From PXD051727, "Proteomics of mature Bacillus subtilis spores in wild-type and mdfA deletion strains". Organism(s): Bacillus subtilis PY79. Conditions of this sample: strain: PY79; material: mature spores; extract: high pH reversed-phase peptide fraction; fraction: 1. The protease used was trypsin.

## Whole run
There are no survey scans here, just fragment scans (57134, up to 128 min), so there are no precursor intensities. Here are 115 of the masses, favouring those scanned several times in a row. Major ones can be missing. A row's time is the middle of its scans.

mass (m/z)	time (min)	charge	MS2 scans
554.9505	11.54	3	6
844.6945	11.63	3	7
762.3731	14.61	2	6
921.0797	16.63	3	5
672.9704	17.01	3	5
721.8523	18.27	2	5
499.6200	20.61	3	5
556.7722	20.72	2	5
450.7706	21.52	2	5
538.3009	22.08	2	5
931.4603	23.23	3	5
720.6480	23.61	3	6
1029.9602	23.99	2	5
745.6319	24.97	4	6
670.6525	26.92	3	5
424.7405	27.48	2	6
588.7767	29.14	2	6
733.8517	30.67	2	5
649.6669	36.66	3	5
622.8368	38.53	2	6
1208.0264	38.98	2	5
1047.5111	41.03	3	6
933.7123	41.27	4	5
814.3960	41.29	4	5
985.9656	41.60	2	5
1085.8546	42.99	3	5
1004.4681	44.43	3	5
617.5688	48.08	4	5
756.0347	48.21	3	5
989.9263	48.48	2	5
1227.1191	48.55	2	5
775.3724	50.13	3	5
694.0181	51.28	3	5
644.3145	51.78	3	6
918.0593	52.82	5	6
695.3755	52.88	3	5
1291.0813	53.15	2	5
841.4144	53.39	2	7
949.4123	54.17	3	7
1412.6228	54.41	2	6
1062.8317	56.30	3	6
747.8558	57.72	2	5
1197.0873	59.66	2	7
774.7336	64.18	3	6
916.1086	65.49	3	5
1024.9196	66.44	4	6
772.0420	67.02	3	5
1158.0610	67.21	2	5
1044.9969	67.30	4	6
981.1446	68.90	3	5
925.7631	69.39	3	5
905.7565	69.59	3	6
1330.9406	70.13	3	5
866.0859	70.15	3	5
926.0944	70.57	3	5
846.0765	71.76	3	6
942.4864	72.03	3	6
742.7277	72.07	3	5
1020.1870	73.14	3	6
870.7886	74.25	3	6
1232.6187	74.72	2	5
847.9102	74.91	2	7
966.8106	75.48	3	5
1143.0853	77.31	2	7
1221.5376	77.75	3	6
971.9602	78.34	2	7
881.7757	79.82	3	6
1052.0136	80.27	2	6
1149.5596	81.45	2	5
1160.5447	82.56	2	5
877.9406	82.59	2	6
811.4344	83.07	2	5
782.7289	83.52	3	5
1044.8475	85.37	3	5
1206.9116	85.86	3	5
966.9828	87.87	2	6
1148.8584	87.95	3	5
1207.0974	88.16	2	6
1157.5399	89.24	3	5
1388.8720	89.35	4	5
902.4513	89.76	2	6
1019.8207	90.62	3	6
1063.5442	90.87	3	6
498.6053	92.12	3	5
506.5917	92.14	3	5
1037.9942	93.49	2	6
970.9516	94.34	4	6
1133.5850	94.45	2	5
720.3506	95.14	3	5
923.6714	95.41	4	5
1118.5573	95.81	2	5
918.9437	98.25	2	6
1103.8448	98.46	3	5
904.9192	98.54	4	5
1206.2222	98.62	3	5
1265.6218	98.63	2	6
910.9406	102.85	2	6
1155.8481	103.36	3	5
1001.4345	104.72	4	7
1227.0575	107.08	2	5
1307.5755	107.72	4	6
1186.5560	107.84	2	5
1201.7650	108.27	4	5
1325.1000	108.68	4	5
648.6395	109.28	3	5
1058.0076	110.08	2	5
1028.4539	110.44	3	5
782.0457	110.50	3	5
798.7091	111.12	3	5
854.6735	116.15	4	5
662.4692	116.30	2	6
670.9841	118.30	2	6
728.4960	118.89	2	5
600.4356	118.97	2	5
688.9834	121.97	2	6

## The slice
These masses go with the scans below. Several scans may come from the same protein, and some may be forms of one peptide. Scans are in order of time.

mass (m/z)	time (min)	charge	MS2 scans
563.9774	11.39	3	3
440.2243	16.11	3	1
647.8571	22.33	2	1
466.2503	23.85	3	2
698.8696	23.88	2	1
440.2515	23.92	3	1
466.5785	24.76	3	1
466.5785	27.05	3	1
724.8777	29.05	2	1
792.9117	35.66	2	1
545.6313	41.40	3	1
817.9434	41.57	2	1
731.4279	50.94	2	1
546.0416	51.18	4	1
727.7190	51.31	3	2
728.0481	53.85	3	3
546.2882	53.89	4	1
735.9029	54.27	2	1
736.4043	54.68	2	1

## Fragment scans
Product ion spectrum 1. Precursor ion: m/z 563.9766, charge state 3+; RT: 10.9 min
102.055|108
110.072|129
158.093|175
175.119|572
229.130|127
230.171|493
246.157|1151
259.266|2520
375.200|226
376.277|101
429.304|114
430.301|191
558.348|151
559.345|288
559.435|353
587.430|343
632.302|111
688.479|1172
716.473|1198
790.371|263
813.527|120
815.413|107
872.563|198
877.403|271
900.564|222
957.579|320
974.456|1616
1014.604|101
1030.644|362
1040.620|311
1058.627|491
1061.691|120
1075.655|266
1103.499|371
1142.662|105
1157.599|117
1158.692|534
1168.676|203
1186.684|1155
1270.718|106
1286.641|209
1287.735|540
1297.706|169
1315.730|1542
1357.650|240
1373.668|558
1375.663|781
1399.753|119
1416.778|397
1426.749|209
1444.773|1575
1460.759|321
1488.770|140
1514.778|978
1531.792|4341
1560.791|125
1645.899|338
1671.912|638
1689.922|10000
Peptide call: (tmt)-K(tmt)EPSGTQEEAR, 0.99
Protein: Pectate lyase (pel, P39116)
Matched peaks:
ion	m/z
precursor	1689.922
y9	974.456
b9	1444.773
b8	1315.730
b2	716.473
a2	688.479
b7	1186.684
y2	246.157
y1	175.119
a8	1287.735
a7	1158.692
tag ion	230.171
b6	1058.627
a9	1416.778
y10	1103.499
a1	559.435
b1	587.430
b5	957.579
b6-H2O	1040.620
y8	877.403
y7	790.371
y3	375.200
b4	900.564
b7-H2O	1168.676
a4	872.563
y1-NH3	158.093
y2-NH3	229.130
b3	813.527
y5	632.302
imm(E)	102.055

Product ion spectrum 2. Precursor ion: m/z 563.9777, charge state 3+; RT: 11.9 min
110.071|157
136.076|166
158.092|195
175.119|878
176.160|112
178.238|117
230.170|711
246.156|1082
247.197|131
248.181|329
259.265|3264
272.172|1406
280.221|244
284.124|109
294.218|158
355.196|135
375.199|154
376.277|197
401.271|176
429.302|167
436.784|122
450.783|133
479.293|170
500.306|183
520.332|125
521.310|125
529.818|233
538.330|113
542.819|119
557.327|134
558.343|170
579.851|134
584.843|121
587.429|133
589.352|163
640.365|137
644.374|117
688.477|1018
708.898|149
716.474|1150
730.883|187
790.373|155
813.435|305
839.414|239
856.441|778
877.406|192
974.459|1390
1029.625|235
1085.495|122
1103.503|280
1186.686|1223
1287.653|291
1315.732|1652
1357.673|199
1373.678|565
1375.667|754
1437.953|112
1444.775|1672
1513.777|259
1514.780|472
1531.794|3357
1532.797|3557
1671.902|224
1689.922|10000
Same precursor as scan 1. Recurring here: that scan's b9, y1, y2, y3, y7, y8, y9 and y10.
Peptide call: (tmt)-K(tmt)EPSGTQEEAR, 0.99
Protein: Pectate lyase (pel, P39116)
Matched peaks:
ion	m/z
precursor	1689.922
b9	1444.775
b8	1315.732
y9	974.459
b7	1186.686
b2	716.474
y2	246.156
a2	688.477
y1	175.119
tag ion	230.170
y10	1103.503
b6++	529.818
y1-NH3	158.092
y8	877.406
b5++	479.293
b1++	294.218
y7	790.373
y3	375.199
b4++	450.783
b1	587.429
b6-NH3++	521.310
y10-H2O	1085.495
b7-H2O++	584.843

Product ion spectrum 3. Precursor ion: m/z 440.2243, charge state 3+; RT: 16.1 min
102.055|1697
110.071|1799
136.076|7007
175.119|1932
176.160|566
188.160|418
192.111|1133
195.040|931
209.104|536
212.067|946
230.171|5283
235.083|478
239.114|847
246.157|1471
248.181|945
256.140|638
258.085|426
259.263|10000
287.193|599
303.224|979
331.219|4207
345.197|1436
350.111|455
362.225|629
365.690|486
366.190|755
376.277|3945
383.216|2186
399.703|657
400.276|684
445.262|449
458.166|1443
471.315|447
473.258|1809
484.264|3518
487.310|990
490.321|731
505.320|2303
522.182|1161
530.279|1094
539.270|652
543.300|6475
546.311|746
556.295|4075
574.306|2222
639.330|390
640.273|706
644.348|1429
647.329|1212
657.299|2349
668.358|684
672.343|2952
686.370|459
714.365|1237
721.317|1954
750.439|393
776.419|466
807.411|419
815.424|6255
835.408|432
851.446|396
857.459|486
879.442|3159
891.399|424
Peptide call: (tmt)-TPDEYTHAR, 0.99
Protein: Guanosine import ATP-binding protein NupO (nupO, O05253)
Matched peaks:
ion	m/z
imm(Y)	136.076
b3	543.300
tag ion	230.171
b1	331.219
y4	484.264
b4	672.343
y3	383.216
y1	175.119
imm(H)	110.071
imm(E)	102.055
y2	246.157
a4	644.348
y5	647.329
y3++	192.111
a1	303.224
y3-NH3	366.190
a2	400.276
b5	835.408
y7	891.399
a5	807.411

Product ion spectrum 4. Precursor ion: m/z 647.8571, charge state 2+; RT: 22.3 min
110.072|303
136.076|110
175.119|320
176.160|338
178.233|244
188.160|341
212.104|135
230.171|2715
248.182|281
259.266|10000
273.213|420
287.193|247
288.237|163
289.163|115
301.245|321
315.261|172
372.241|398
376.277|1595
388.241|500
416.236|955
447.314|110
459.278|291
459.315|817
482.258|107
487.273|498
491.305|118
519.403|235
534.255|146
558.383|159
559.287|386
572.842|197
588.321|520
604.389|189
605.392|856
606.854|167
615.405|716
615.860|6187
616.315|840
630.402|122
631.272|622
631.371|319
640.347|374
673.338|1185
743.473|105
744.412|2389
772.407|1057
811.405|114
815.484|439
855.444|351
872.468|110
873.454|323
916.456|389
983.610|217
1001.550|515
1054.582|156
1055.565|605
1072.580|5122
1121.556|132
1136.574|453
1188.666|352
Peptide call: (tmt)-GEAEGVM(ox)K(tmt), 0.99
Protein: GMP synthase [glutamine-hydrolyzing] (guaA, P29727)
Matched peaks:
ion	m/z
precursor-CH4SO++	615.860
tag ion	230.171
a6	744.412
y1	376.277
b5	673.338
b6	772.407
b2	416.236
b4	616.315
y2-CH4SO	459.315
y4-CH4SO	615.405
a4	588.321
a2	388.241
b3	487.273
y6-CH4SO	815.484
b7-CH4SO	855.444
a3	459.278
b1	287.193
y3-CH4SO	558.383

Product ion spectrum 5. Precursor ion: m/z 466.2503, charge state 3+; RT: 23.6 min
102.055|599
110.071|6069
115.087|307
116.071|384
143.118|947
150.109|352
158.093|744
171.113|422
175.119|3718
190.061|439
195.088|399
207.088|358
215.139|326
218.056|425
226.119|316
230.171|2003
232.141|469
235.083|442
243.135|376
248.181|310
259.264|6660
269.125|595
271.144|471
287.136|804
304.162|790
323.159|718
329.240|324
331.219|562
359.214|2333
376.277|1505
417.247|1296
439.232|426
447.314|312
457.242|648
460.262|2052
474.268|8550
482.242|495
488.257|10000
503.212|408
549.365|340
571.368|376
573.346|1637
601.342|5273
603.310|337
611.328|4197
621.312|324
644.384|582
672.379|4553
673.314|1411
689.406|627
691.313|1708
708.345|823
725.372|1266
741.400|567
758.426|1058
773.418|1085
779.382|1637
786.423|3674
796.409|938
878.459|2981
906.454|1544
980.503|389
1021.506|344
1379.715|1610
Peptide call: (tmt)-EEIANHGLER, 0.99
Protein: GMP synthase [glutamine-hydrolyzing] (guaA, P29727)
Matched peaks:
ion	m/z
b2	488.257
y4	474.268
imm(H)	110.071
b3	601.342
b4	672.379
y5	611.328
y1	175.119
b5	786.423
b1	359.214
a2	460.262
tag ion	230.171
a3	573.346
y7-NH3	779.382
b6-NH3	906.454
y3	417.247
y6	725.372
a5	758.426
int(GL-CO)	143.118
y7	796.409
y6-NH3	708.345
y2-NH3	287.136
y2	304.162
y1-NH3	158.093
y4-NH3	457.242
imm(E)	102.055
a4	644.384
a1	331.219
b7-NH3++	482.242
int(GL)	171.113
int(HG)	195.088
b7	980.503
int(EI)	243.135
y9-NH3	1021.506
b9-NH3++	603.310
int(EI-CO)	215.139

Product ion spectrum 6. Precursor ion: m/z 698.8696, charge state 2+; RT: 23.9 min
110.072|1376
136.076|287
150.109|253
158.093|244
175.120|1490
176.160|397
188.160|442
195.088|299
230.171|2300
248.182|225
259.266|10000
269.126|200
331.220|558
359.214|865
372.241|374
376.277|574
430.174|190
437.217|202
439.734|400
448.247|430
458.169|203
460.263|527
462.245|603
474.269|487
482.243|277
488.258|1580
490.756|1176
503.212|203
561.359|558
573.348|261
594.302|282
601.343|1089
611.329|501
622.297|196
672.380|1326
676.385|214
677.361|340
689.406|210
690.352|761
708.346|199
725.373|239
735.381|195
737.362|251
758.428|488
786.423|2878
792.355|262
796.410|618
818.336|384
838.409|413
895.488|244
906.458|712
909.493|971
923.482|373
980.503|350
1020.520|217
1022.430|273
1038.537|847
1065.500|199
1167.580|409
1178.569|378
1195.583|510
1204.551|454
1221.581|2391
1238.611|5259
The same neutral mass as scan 5, at another charge and at about the same time. Recurring here: scan 5's b4, b5, b7, y1, y4, y5, y6 and y7.
Peptide call: (tmt)-EEIANHGLER, 0.99
Protein: GMP synthase [glutamine-hydrolyzing] (guaA, P29727)
Matched peaks:
ion	m/z
b5	786.423
tag ion	230.171
b2	488.258
y1	175.120
imm(H)	110.072
b4	672.380
b7++	490.756
b3	601.343
y8	909.493
b1	359.214
y9	1038.537
b6-NH3	906.458
y7	796.410
b6++	462.245
a1	331.220
a2	460.263
y5	611.329
a5	758.428
y4	474.269
b6	923.482
b7	980.503
int(HG)	195.088
y5-NH3	594.302
b7-NH3++	482.243
a3	573.348
y1-NH3	158.093
a6	895.488
y6	725.373
y9-H2O	1020.520
int(HGLE)	437.217
y6-NH3	708.346

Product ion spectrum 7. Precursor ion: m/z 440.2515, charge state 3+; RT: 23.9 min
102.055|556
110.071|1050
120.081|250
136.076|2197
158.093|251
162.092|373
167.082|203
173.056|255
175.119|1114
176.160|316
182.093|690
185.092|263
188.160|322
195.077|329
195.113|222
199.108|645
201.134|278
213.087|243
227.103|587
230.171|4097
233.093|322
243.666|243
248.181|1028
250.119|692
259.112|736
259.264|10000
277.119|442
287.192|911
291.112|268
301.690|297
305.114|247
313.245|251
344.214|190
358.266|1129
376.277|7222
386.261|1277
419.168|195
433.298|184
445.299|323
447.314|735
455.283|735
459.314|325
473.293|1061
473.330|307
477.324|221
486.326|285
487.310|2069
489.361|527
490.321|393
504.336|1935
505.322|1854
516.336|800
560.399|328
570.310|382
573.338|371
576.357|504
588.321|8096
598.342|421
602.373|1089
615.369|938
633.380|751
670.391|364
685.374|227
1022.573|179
Peptide call: (tmt)-GVSDPEQK(tmt) at M+1, 0.99
Protein: GMP synthase [glutamine-hydrolyzing] (guaA, P29727)
Matched peaks:
ion	m/z
b4	588.321
y1	376.277
tag ion	230.171
y2-NH3	487.310
y2	504.336
b2	386.261
a2	358.266
b3	473.293
y3-H2O	615.369
b1	287.192
y3	633.380
b3-H2O	455.283
int(PE-CO)	199.108
int(PE)	227.103
imm(E)	102.055
b4-H2O	570.310
a3	445.299
y2-H2O	486.326
int(DP-CO)	185.092
int(DP)	213.087
b5	685.374

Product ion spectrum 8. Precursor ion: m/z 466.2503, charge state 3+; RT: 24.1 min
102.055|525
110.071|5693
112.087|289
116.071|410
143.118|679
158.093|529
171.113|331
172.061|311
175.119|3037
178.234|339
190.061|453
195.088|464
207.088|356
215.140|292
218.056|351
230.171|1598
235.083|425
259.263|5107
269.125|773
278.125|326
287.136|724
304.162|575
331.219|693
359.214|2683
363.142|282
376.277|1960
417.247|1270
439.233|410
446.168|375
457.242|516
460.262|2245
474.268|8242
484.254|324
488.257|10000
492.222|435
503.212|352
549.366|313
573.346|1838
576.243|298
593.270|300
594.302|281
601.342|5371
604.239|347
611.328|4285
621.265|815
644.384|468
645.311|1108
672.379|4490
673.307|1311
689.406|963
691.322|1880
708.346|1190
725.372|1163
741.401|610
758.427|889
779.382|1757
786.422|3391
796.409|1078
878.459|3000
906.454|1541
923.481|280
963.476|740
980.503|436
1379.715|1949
Same precursor as scan 5. Shared peaks include that scan's b7, y1, y2, y3, y4, y5, y6 and y7.
Peptide call: (tmt)-EEIANHGLER, 0.99
Protein: GMP synthase [glutamine-hydrolyzing] (guaA, P29727)
Matched peaks:
ion	m/z
b2	488.257
y4	474.268
imm(H)	110.071
b3	601.342
b4	672.379
y5	611.328
b5	786.422
y1	175.119
b1	359.214
a2	460.262
a3	573.346
y7-NH3	779.382
tag ion	230.171
b6-NH3	906.454
y3	417.247
y6-NH3	708.346
y6	725.372
y7	796.409
a5	758.427
b7-NH3	963.476
y2-NH3	287.136
a1	331.219
int(GL-CO)	143.118
y2	304.162
y1-NH3	158.093
imm(E)	102.055
y4-NH3	457.242
a4	644.384
int(HG)	195.088
b7	980.503
int(GL)	171.113
imm(R-NH3)	112.087
y5-NH3	594.302
b6	923.481

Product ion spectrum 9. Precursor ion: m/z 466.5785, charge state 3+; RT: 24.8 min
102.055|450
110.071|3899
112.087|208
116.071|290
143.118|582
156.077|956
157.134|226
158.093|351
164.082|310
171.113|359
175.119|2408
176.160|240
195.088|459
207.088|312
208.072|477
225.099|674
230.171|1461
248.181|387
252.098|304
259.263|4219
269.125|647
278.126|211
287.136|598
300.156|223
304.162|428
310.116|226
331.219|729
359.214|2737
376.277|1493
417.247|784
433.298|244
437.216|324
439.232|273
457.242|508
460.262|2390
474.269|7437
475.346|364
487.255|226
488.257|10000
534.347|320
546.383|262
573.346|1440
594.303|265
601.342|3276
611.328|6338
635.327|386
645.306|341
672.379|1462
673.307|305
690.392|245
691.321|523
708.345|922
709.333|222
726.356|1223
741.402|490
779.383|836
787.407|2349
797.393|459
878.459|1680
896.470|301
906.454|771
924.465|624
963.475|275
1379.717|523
Against scan 5, this peptide measures about 0.98 Da heavier. Recurring here: scan 5's b2, b3, b4, y1, y2, y3, y4 and y5. Moved by the same mass: that scan's b5 to 787.407, y6 to 726.356, y7 to 797.393.
Peptide call: (tmt)-EEIAN(deam)HGLER, 0.99
Protein: GMP synthase [glutamine-hydrolyzing] (guaA, P29727)
Matched peaks:
ion	m/z
b2	488.257
y4	474.269
y5	611.328
imm(H)	110.071
b3	601.342
b1	359.214
y1	175.119
a2	460.262
b5	787.407
b4	672.379
tag ion	230.171
a3	573.346
y6	726.356
y6-H2O	708.345
y7-H2O	779.383
y3	417.247
b6-H2O	906.454
a1	331.219
b6	924.465
y2-NH3	287.136
int(GL-CO)	143.118
y4-NH3	457.242
int(HG)	195.088
y7	797.393
imm(E)	102.055
y2	304.162
int(GL)	171.113
y1-NH3	158.093
int(IAN(deam)H)	437.216
a6	896.470
b7-H2O	963.475
y5-NH3	594.303
int(N(deam)HG)	310.116
int(IAN(deam))	300.156
y6-NH3	709.333
imm(R-NH3)	112.087

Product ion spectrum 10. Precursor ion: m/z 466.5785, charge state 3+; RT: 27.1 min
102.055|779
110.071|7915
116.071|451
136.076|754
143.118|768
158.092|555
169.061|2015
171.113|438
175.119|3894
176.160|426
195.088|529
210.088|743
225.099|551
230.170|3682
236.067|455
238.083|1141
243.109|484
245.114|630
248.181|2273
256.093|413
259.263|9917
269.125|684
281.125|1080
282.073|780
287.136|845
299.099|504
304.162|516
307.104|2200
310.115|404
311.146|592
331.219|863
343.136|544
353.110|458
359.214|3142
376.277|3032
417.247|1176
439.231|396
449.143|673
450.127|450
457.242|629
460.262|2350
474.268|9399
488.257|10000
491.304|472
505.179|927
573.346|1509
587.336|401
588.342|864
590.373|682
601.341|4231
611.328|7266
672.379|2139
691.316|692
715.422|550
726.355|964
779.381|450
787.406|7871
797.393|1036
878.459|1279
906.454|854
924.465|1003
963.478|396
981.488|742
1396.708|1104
Same precursor as scan 9, but 2 min later. The peaks in common include scan 9's b6, y1, y2, y3, y4, y5, y6 and y7.
Peptide call: (tmt)-EEIAN(deam)HGLER, 0.99
Protein: GMP synthase [glutamine-hydrolyzing] (guaA, P29727)
Matched peaks:
ion	m/z
b2	488.257
y4	474.268
imm(H)	110.071
b5	787.406
y5	611.328
b3	601.341
y1	175.119
tag ion	230.170
b1	359.214
a2	460.262
b4	672.379
a3	573.346
y3	417.247
y7	797.393
b6	924.465
y6	726.355
a1	331.219
b6-H2O	906.454
y2-NH3	287.136
imm(E)	102.055
int(GL-CO)	143.118
b7	981.488
y4-NH3	457.242
y1-NH3	158.092
int(HG)	195.088
y2	304.162
y7-H2O	779.381
int(GL)	171.113
int(N(deam)HG)	310.115
b7-H2O	963.478

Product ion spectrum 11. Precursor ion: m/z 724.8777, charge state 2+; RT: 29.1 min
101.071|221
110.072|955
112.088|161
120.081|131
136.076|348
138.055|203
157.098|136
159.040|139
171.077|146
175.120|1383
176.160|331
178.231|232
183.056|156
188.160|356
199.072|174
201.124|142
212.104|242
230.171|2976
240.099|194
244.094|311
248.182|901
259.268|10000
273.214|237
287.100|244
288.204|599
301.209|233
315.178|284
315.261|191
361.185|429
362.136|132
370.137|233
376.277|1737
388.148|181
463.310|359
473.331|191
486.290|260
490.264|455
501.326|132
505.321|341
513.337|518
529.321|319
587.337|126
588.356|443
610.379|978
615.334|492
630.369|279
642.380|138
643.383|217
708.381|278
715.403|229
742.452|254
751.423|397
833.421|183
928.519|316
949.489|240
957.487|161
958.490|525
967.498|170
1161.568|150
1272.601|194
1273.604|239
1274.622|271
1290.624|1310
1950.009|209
Peptide call: (tmt)-AGQEVQDISDR at M+2, 0.65
Protein: Guanosine import ATP-binding protein NupO (nupO, O05253), if the peptide is right
Matched peaks:
ion	m/z
tag ion	230.171
y1	175.120
b7 isotope	958.490
b4	615.334
y4	490.264
b3	486.290
a1	273.214
b1	301.209
imm(Q)	101.071
imm(R-NH3)	112.088
b7	957.487
a4	587.337

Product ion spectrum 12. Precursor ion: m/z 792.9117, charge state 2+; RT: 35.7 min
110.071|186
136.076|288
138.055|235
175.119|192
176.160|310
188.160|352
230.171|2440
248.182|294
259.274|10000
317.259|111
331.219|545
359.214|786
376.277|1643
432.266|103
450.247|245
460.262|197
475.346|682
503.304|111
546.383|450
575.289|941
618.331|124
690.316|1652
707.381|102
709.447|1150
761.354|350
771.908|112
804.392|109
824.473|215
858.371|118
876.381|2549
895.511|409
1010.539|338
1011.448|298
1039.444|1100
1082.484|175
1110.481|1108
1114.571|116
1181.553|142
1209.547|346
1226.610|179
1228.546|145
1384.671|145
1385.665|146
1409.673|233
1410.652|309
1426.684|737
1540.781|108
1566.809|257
Peptide call: (tmt)-ETDDADYAVK(tmt), 0.99
Protein: Regulatory protein RapC (rapC, P94415)
Matched peaks:
ion	m/z
b6	876.381
tag ion	230.171
b4	690.316
y1	376.277
y4	709.447
b8	1110.481
b7	1039.444
b3	575.289
b1	359.214
y2	475.346
a1	331.219
y3	546.383
y6	895.511
b5	761.354
b9	1209.547
y7	1010.539
a7	1011.448
imm(Y)	136.076
y5	824.473
b2	460.262
y9	1226.610
a8	1082.484
a9	1181.553
b6-H2O	858.371
a2	432.266

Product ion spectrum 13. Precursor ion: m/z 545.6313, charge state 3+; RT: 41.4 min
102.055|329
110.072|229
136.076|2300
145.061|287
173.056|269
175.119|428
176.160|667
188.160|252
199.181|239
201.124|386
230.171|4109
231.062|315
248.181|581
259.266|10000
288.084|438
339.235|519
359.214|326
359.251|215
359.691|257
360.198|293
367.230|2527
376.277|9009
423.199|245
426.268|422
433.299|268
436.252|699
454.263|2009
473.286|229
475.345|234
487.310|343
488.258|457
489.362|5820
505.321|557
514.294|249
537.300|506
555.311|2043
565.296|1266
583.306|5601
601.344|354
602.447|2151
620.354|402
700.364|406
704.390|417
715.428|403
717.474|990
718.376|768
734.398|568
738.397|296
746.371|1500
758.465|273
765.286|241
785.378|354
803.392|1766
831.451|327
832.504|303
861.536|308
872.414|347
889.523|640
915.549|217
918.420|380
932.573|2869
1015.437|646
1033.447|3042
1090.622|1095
Peptide call: (tmt)-HSEYGN(deam)DLLK(tmt), 0.99
Protein: GMP synthase [glutamine-hydrolyzing] (guaA, P29727)
Matched peaks:
ion	m/z
y1	376.277
y2	489.362
b3	583.306
tag ion	230.171
b7	1033.447
b1	367.230
imm(Y)	136.076
y3	602.447
a3	555.311
b2	454.263
b5	803.392
b4	746.371
b3-H2O	565.296
y4	717.474
a4	718.376
b2-H2O	436.252
b7-H2O	1015.437
y6	889.523
a1	339.235
int(GN(deam)D)	288.084
a2	426.268
b6	918.420
b5-H2O	785.378
imm(E)	102.055
int(N(deam)D)	231.062
y5	832.504
int(GN(deam)-CO)	145.061
int(GN(deam))	173.056
imm(H)	110.072
y1-NH3	359.251

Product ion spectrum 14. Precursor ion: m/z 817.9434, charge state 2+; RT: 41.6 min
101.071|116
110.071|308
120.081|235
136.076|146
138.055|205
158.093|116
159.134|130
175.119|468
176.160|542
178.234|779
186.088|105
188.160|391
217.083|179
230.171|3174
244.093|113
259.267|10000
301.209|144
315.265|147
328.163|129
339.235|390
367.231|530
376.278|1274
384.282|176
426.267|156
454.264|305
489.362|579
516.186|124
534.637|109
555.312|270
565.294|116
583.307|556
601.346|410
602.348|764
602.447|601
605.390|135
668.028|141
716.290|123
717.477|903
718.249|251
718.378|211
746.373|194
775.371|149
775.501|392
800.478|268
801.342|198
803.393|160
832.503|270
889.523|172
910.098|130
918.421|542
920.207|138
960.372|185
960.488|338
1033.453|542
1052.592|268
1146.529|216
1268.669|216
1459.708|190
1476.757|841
The same neutral mass as scan 13, in a different charge state and at about the same time. The peaks in common include that scan's b6, b7, y1, y2, y3, y4, y5 and y6.
Peptide call: (tmt)-HSEYGN(deam)DLLK(tmt), 0.99
Protein: GMP synthase [glutamine-hydrolyzing] (guaA, P29727)
Matched peaks:
ion	m/z
tag ion	230.171
y1	376.278
y4	717.477
y3	602.447
y2	489.362
b3	583.307
b6	918.421
b7	1033.453
b1	367.231
a1	339.235
imm(H)	110.071
b2	454.264
y5	832.503
a3	555.312
y7	1052.592
y9	1268.669
b8	1146.529
a4	718.378
b4	746.373
y6	889.523
b5	803.393
a2	426.267
imm(Y)	136.076
b3-H2O	565.294

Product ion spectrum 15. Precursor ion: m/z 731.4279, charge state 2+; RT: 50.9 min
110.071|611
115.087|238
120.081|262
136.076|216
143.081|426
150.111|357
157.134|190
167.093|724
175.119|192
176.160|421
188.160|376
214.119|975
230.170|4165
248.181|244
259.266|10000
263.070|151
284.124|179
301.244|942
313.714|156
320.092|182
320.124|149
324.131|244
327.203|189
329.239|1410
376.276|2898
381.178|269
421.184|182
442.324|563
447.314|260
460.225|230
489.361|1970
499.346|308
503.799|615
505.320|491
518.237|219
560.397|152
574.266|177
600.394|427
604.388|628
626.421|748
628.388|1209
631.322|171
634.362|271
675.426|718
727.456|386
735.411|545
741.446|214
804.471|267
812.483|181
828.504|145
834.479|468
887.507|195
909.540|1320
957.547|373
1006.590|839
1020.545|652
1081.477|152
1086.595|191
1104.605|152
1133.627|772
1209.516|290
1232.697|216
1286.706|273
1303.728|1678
Peptide call: (tmt)-VLGEVTEEK(tmt), 0.99
Protein: GMP synthase [glutamine-hydrolyzing] (guaA, P29727)
Matched peaks:
ion	m/z
tag ion	230.170
y1	376.276
b1	329.239
b4	628.388
a1	301.244
y8	1133.627
y7	1020.545
b2	442.324
y4	735.411
y2	505.320
y5	834.479
a4	600.394
b5	727.456
b7	957.547
b3	499.346
y3	634.362
b8	1086.595
b6	828.504

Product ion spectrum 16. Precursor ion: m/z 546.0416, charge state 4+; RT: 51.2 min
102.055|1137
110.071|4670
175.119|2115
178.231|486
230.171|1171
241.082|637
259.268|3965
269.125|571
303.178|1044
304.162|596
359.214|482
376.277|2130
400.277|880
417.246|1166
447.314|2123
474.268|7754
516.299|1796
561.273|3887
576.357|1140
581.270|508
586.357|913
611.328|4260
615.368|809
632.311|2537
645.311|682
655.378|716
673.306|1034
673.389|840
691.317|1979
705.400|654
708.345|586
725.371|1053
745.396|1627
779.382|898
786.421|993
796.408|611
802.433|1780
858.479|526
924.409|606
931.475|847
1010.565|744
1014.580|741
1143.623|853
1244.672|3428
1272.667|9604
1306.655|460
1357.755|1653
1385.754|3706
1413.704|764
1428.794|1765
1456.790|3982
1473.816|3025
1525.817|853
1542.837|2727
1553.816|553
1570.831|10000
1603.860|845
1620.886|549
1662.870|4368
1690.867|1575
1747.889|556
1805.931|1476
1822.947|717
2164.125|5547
Against scan 5, the neutral mass is about 784.41 Da heavier. Recurring here: scan 5's b1, y1, y2, y3, y4, y5, y6 and y7. Moved by the same mass: scan 5's b2 to 1272.667 (b9 here), b3 to 1385.754 (b10 here), b4 to 1456.790 (b11 here), b5 to 1570.831 (b12 here).
Peptide call: (tmt)-ESDAILREEIANHGLER, 0.99
Protein: GMP synthase [glutamine-hydrolyzing] (guaA, P29727)
Matched peaks:
ion	m/z
b12	1570.831
b9	1272.667
y4	474.268
imm(H)	110.071
y5	611.328
b11	1456.790
b3	561.273
b10	1385.754
a9	1244.672
a12	1542.837
b4	632.311
y1	175.119
y14-NH3++	802.433
a11	1428.794
a10	1357.755
b5	745.396
b13-NH3	1690.867
y16-NH3	1805.931
tag ion	230.171
y3	417.246
imm(E)	102.055
y6	725.371
y7-NH3	779.382
b8	1143.623
y14-NH3	1603.860
b7	1014.580
y16	1822.947
y7	796.408
y2	304.162
y6-NH3	708.345
b14-NH3	1747.889
b12-NH3	1553.816
y14	1620.886
b6	858.479
b1	359.214
y11-NH3	1306.655
Likely interfering peptide: (tmt)-GLWSEEEEAK(tmt) [z=3] - y1 376.277, b2 400.277, y2 447.314, y3 576.357, b3 586.357, b4 673.389, y4 705.400, b6 931.475

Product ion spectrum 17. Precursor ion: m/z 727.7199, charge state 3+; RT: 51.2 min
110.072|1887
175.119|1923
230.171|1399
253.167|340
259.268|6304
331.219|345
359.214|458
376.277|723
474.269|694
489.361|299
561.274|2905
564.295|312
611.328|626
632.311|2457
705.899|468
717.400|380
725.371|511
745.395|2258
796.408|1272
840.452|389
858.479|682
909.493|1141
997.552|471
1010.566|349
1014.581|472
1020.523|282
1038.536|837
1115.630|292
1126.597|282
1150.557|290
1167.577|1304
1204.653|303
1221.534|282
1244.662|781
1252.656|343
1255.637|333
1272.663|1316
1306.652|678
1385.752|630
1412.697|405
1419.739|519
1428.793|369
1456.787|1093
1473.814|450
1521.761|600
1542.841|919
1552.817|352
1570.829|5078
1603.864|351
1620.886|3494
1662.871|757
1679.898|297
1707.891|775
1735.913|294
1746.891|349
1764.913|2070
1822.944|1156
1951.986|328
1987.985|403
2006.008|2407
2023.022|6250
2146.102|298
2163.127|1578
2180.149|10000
Same neutral mass as scan 16, in a different charge state and at about the same time. The peaks in common include that scan's b12, y1, y4, y5, y6, y7, y14 and y16.
Peptide call: (tmt)-ESDAILREEIANHGLER, 0.99
Protein: GMP synthase [glutamine-hydrolyzing] (guaA, P29727)
Matched peaks:
ion	m/z
b12	1570.829
y14	1620.886
b3	561.274
b4	632.311
b5	745.395
b14	1764.913
y1	175.119
imm(H)	110.072
tag ion	230.171
b9	1272.663
y10	1167.577
y7	796.408
y16	1822.944
y8	909.493
b11	1456.787
a12	1542.841
y9	1038.536
b13	1707.891
y4	474.269
b6	858.479
y11-NH3	1306.652
b10	1385.752
y5	611.328
y12-NH3	1419.739
y6	725.371
b7	1014.581
b7-NH3	997.552
b1	359.214
a5	717.400
a11	1428.793
b12-H2O	1552.817
y14-NH3	1603.864
b14-H2O	1746.891
a1	331.219
b9-NH3	1255.637
a13	1679.898
y15	1735.913
y10-NH3	1150.557
b8-NH3	1126.597
y9-H2O	1020.523

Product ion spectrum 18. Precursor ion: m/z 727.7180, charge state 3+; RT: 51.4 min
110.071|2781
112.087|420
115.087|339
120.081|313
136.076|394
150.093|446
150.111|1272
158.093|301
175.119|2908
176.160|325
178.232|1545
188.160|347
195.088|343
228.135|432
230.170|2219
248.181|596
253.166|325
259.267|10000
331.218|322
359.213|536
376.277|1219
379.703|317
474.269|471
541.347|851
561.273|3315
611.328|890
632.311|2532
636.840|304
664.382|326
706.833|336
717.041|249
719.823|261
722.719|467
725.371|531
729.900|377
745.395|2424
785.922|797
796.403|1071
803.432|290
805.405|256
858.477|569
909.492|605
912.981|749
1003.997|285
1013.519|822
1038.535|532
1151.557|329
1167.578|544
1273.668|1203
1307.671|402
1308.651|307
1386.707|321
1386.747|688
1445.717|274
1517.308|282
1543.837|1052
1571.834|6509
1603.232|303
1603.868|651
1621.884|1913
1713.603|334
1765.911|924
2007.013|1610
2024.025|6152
Same neutral mass as scan 16, at another charge and at about the same time. Recurring here: that scan's b4, b5, b6, y1, y4, y5, y6 and y7.
Peptide call: (tmt)-ESDAILREEIANHGLER, 0.99
Protein: GMP synthase [glutamine-hydrolyzing] (guaA, P29727)
Matched peaks:
ion	m/z
b3	561.273
y1	175.119
imm(H)	110.071
b4	632.311
b5	745.395
tag ion	230.170
y7	796.403
y5	611.328
b12++	785.922
y14-NH3	1603.868
y8	909.492
b6	858.477
y10	1167.578
b1	359.213
y9	1038.535
y6	725.371
y4	474.269
imm(R-NH3)	112.087
a1	331.218
b9++	636.840
y1-NH3	158.093

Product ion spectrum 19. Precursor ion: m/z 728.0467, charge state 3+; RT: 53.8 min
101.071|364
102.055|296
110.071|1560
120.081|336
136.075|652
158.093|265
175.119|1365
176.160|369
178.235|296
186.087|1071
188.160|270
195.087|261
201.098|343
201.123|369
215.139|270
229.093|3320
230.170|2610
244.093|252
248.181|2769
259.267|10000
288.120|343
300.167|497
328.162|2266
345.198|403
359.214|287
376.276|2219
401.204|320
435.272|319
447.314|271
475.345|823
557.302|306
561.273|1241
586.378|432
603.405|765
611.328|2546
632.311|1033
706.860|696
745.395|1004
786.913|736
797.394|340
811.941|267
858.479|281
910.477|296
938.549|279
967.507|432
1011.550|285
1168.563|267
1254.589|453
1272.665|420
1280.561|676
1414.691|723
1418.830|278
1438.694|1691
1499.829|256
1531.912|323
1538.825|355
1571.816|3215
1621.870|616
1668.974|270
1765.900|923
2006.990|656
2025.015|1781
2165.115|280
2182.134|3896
Relative to scan 17, this peptide measures about 0.98 Da heavier. Recurring here: that scan's b1, b3, b4, b5, b6, b9, y1 and y5. Moved by the same mass: that scan's b12 to 1571.816, b14 to 1765.900, y7 to 797.394, y8 to 910.477, y10 to 1168.563.
Peptide call: (tmt)-ESDAILREEIAN(deam)HGLER, 0.99
Protein: GMP synthase [glutamine-hydrolyzing] (guaA, P29727)
Matched peaks:
ion	m/z
precursor	2182.134
b12	1571.816
tag ion	230.170
y5	611.328
imm(H)	110.071
y1	175.119
b3	561.273
b4	632.311
b5	745.395
b14	1765.900
y14	1621.870
b9	1272.665
y7	797.394
y8	910.477
imm(E)	102.055
b1	359.214
b6	858.479
y10	1168.563
y1-NH3	158.093

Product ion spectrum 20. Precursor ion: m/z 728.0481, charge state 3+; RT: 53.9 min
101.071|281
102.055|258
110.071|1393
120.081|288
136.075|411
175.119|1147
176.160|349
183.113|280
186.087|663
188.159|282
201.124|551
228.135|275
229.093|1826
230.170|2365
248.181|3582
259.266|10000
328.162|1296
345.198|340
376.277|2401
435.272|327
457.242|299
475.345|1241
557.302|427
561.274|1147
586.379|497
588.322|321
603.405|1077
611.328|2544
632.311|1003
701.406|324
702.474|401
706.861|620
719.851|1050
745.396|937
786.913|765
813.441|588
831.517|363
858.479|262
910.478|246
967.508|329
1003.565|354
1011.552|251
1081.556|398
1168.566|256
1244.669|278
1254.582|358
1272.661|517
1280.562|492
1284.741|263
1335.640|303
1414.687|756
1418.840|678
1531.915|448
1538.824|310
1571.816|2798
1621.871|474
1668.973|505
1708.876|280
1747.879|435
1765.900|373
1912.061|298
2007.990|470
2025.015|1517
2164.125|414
The same precursor as scan 19 and at about the same time. Recurring here: scan 19's b9, b12, b14, y1, y5, y8, y10 and y14.
Peptide call: (tmt)-ESDAILREEIAN(deam)HGLER, 0.98
Protein: GMP synthase [glutamine-hydrolyzing] (guaA, P29727)
Matched peaks:
ion	m/z
b12	1571.816
y5	611.328
tag ion	230.170
imm(H)	110.071
y1	175.119
b3	561.274
b4	632.311
b5	745.396
b9	1272.661
y14	1621.871
b14-H2O	1747.879
b14	1765.900
y4-NH3	457.242
b13	1708.876
a9	1244.669
b6	858.479
imm(E)	102.055
y10	1168.566
y8	910.478

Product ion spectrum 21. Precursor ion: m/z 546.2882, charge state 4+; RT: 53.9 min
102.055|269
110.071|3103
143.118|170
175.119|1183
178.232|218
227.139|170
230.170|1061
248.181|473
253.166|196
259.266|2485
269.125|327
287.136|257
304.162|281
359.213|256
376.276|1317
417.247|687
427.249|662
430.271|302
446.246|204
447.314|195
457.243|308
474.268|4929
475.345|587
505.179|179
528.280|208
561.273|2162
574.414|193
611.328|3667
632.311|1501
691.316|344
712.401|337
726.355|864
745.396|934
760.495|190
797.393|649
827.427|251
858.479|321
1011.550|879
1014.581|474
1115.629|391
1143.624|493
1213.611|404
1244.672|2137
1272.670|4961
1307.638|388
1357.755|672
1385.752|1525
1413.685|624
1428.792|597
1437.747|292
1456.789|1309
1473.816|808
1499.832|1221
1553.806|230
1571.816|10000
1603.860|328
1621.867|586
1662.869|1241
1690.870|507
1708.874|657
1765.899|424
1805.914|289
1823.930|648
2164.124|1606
The same neutral mass as scan 20, at another charge and at about the same time. Shared peaks include that scan's b6, b9, b12, b13, b14, y1, y5 and y14.
Peptide call: (tmt)-ESDAILREEIAN(deam)HGLER, 0.99
Protein: GMP synthase [glutamine-hydrolyzing] (guaA, P29727)
Matched peaks:
ion	m/z
b12	1571.816
b9	1272.670
y4	474.268
y5	611.328
imm(H)	110.071
b3	561.273
a9	1244.672
b10	1385.752
b4	632.311
b11	1456.789
y1	175.119
tag ion	230.170
b5	745.396
y6	726.355
y3	417.247
a10	1357.755
b13	1708.874
y7	797.393
y16	1823.930
a11	1428.792
y14	1621.867
b13-H2O	1690.870
b8	1143.624
b7	1014.581
b14	1765.899
a8	1115.629
y11-NH3	1307.638
y14-H2O	1603.860
b6	858.479
y4-NH3	457.243
y12	1437.747
y16-H2O	1805.914
y2	304.162
imm(E)	102.055
y2-NH3	287.136
b1	359.213
b12-H2O	1553.806
int(LREE)	528.280
b2	446.246

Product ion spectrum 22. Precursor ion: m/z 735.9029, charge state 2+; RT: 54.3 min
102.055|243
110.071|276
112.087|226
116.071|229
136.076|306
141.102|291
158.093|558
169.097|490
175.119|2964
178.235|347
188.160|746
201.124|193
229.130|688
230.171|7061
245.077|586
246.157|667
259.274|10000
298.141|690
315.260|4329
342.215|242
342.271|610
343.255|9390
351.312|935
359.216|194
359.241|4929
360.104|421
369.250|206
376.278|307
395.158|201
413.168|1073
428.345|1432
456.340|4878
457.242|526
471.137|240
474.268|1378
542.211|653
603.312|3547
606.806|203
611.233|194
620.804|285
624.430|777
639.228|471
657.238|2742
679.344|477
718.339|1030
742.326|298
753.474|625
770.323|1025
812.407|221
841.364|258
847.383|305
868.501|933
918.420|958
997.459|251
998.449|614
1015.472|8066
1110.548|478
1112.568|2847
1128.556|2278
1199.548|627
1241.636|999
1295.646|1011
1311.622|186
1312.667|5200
Peptide call: (tmt)-LIPAEDEDIAR, 0.99
Protein: Dihydrolipoyl dehydrogenase (acoL, O34324)
Matched peaks:
ion	m/z
b1	343.255
y9	1015.472
tag ion	230.171
y3	359.241
b2	456.340
a1	315.260
y5	603.312
y1	175.119
b8	1112.568
int(PAEDED)	657.238
y10	1128.556
a2	428.345
y4	474.268
int(PAED)	413.168
y6	718.339
y8	918.420
b6	868.501
b4	624.430
int(PAE)	298.141
y2-NH3	229.130
y2	246.157
int(PAEDE)	542.211
b5	753.474
y9-NH3	998.449
int(ED)	245.077
y1-NH3	158.093
y4-NH3	457.242
int(PA)	169.097
y10-H2O	1110.548
int(DED)	360.104
y7	847.383
int(PA-CO)	141.102
y9-H2O	997.459
imm(E)	102.055
y3-NH3	342.215
imm(R-NH3)	112.087

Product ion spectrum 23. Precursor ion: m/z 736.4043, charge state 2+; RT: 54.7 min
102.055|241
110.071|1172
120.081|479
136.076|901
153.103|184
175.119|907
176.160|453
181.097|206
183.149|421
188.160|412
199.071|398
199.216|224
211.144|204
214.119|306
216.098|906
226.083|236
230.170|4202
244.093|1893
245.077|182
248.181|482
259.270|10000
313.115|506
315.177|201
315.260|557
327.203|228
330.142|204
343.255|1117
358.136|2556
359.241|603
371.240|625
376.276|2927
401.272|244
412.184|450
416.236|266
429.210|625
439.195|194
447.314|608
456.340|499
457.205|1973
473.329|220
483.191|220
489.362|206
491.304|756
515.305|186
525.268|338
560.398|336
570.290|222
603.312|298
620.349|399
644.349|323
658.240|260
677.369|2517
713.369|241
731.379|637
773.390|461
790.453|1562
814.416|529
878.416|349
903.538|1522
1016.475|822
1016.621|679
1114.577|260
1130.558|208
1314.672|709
Peptide call: (tmt)-LIPAEDEDIAR at M+1, 0.45
Protein: Dihydrolipoyl dehydrogenase (acoL, O34324), if the peptide is right
Matched peaks:
ion	m/z
tag ion	230.170
b1	343.255
y1	175.119
y3	359.241
a1	315.260
b2	456.340
y5	603.312
imm(E)	102.055

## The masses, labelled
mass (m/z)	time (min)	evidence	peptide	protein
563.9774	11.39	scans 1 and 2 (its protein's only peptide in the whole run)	(tmt)-K(tmt)EPSGTQEEAR	pel (rests on one peptide)
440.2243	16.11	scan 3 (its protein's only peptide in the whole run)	(tmt)-TPDEYTHAR	nupO (rests on one peptide)
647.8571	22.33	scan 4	(tmt)-GEAEGVM(ox)K(tmt)	guaA
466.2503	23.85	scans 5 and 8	(tmt)-EEIANHGLER	guaA
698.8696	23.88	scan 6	(tmt)-EEIANHGLER	guaA
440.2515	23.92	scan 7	(tmt)-GVSDPEQK(tmt) at M+1	guaA
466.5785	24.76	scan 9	(tmt)-EEIAN(deam)HGLER	guaA
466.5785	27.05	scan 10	(tmt)-EEIAN(deam)HGLER	guaA
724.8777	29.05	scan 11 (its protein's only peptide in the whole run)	(tmt)-AGQEVQDISDR at M+2 (uncertain)	nupO, if the peptide is right (rests on one peptide)
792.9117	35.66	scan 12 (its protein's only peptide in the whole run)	(tmt)-ETDDADYAVK(tmt)	rapC (rests on one peptide)
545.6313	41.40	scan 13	(tmt)-HSEYGN(deam)DLLK(tmt)	guaA
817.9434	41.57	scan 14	(tmt)-HSEYGN(deam)DLLK(tmt)	guaA
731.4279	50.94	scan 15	(tmt)-VLGEVTEEK(tmt)	guaA
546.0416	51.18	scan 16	(tmt)-ESDAILREEIANHGLER	guaA
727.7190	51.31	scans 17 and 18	(tmt)-ESDAILREEIANHGLER	guaA
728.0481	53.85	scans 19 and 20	(tmt)-ESDAILREEIAN(deam)HGLER	guaA
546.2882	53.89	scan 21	(tmt)-ESDAILREEIAN(deam)HGLER	guaA
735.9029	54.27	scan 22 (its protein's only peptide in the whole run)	(tmt)-LIPAEDEDIAR	acoL (rests on one peptide)
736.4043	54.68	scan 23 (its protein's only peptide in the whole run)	(tmt)-LIPAEDEDIAR at M+1 (only a guess)	acoL, if the peptide is right (rests on one peptide)

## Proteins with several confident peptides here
- Scans 4, 5, 6, 7, 8, 9, 10, 13, 14, 15, 16, 17, 18, 19, 20 and 21: 6 peptides of GMP synthase [glutamine-hydrolyzing] (guaA, P29727). These scans cover residues 177-186, 259-266, 291-298, 400-408 and 414-430 of its 513 residues.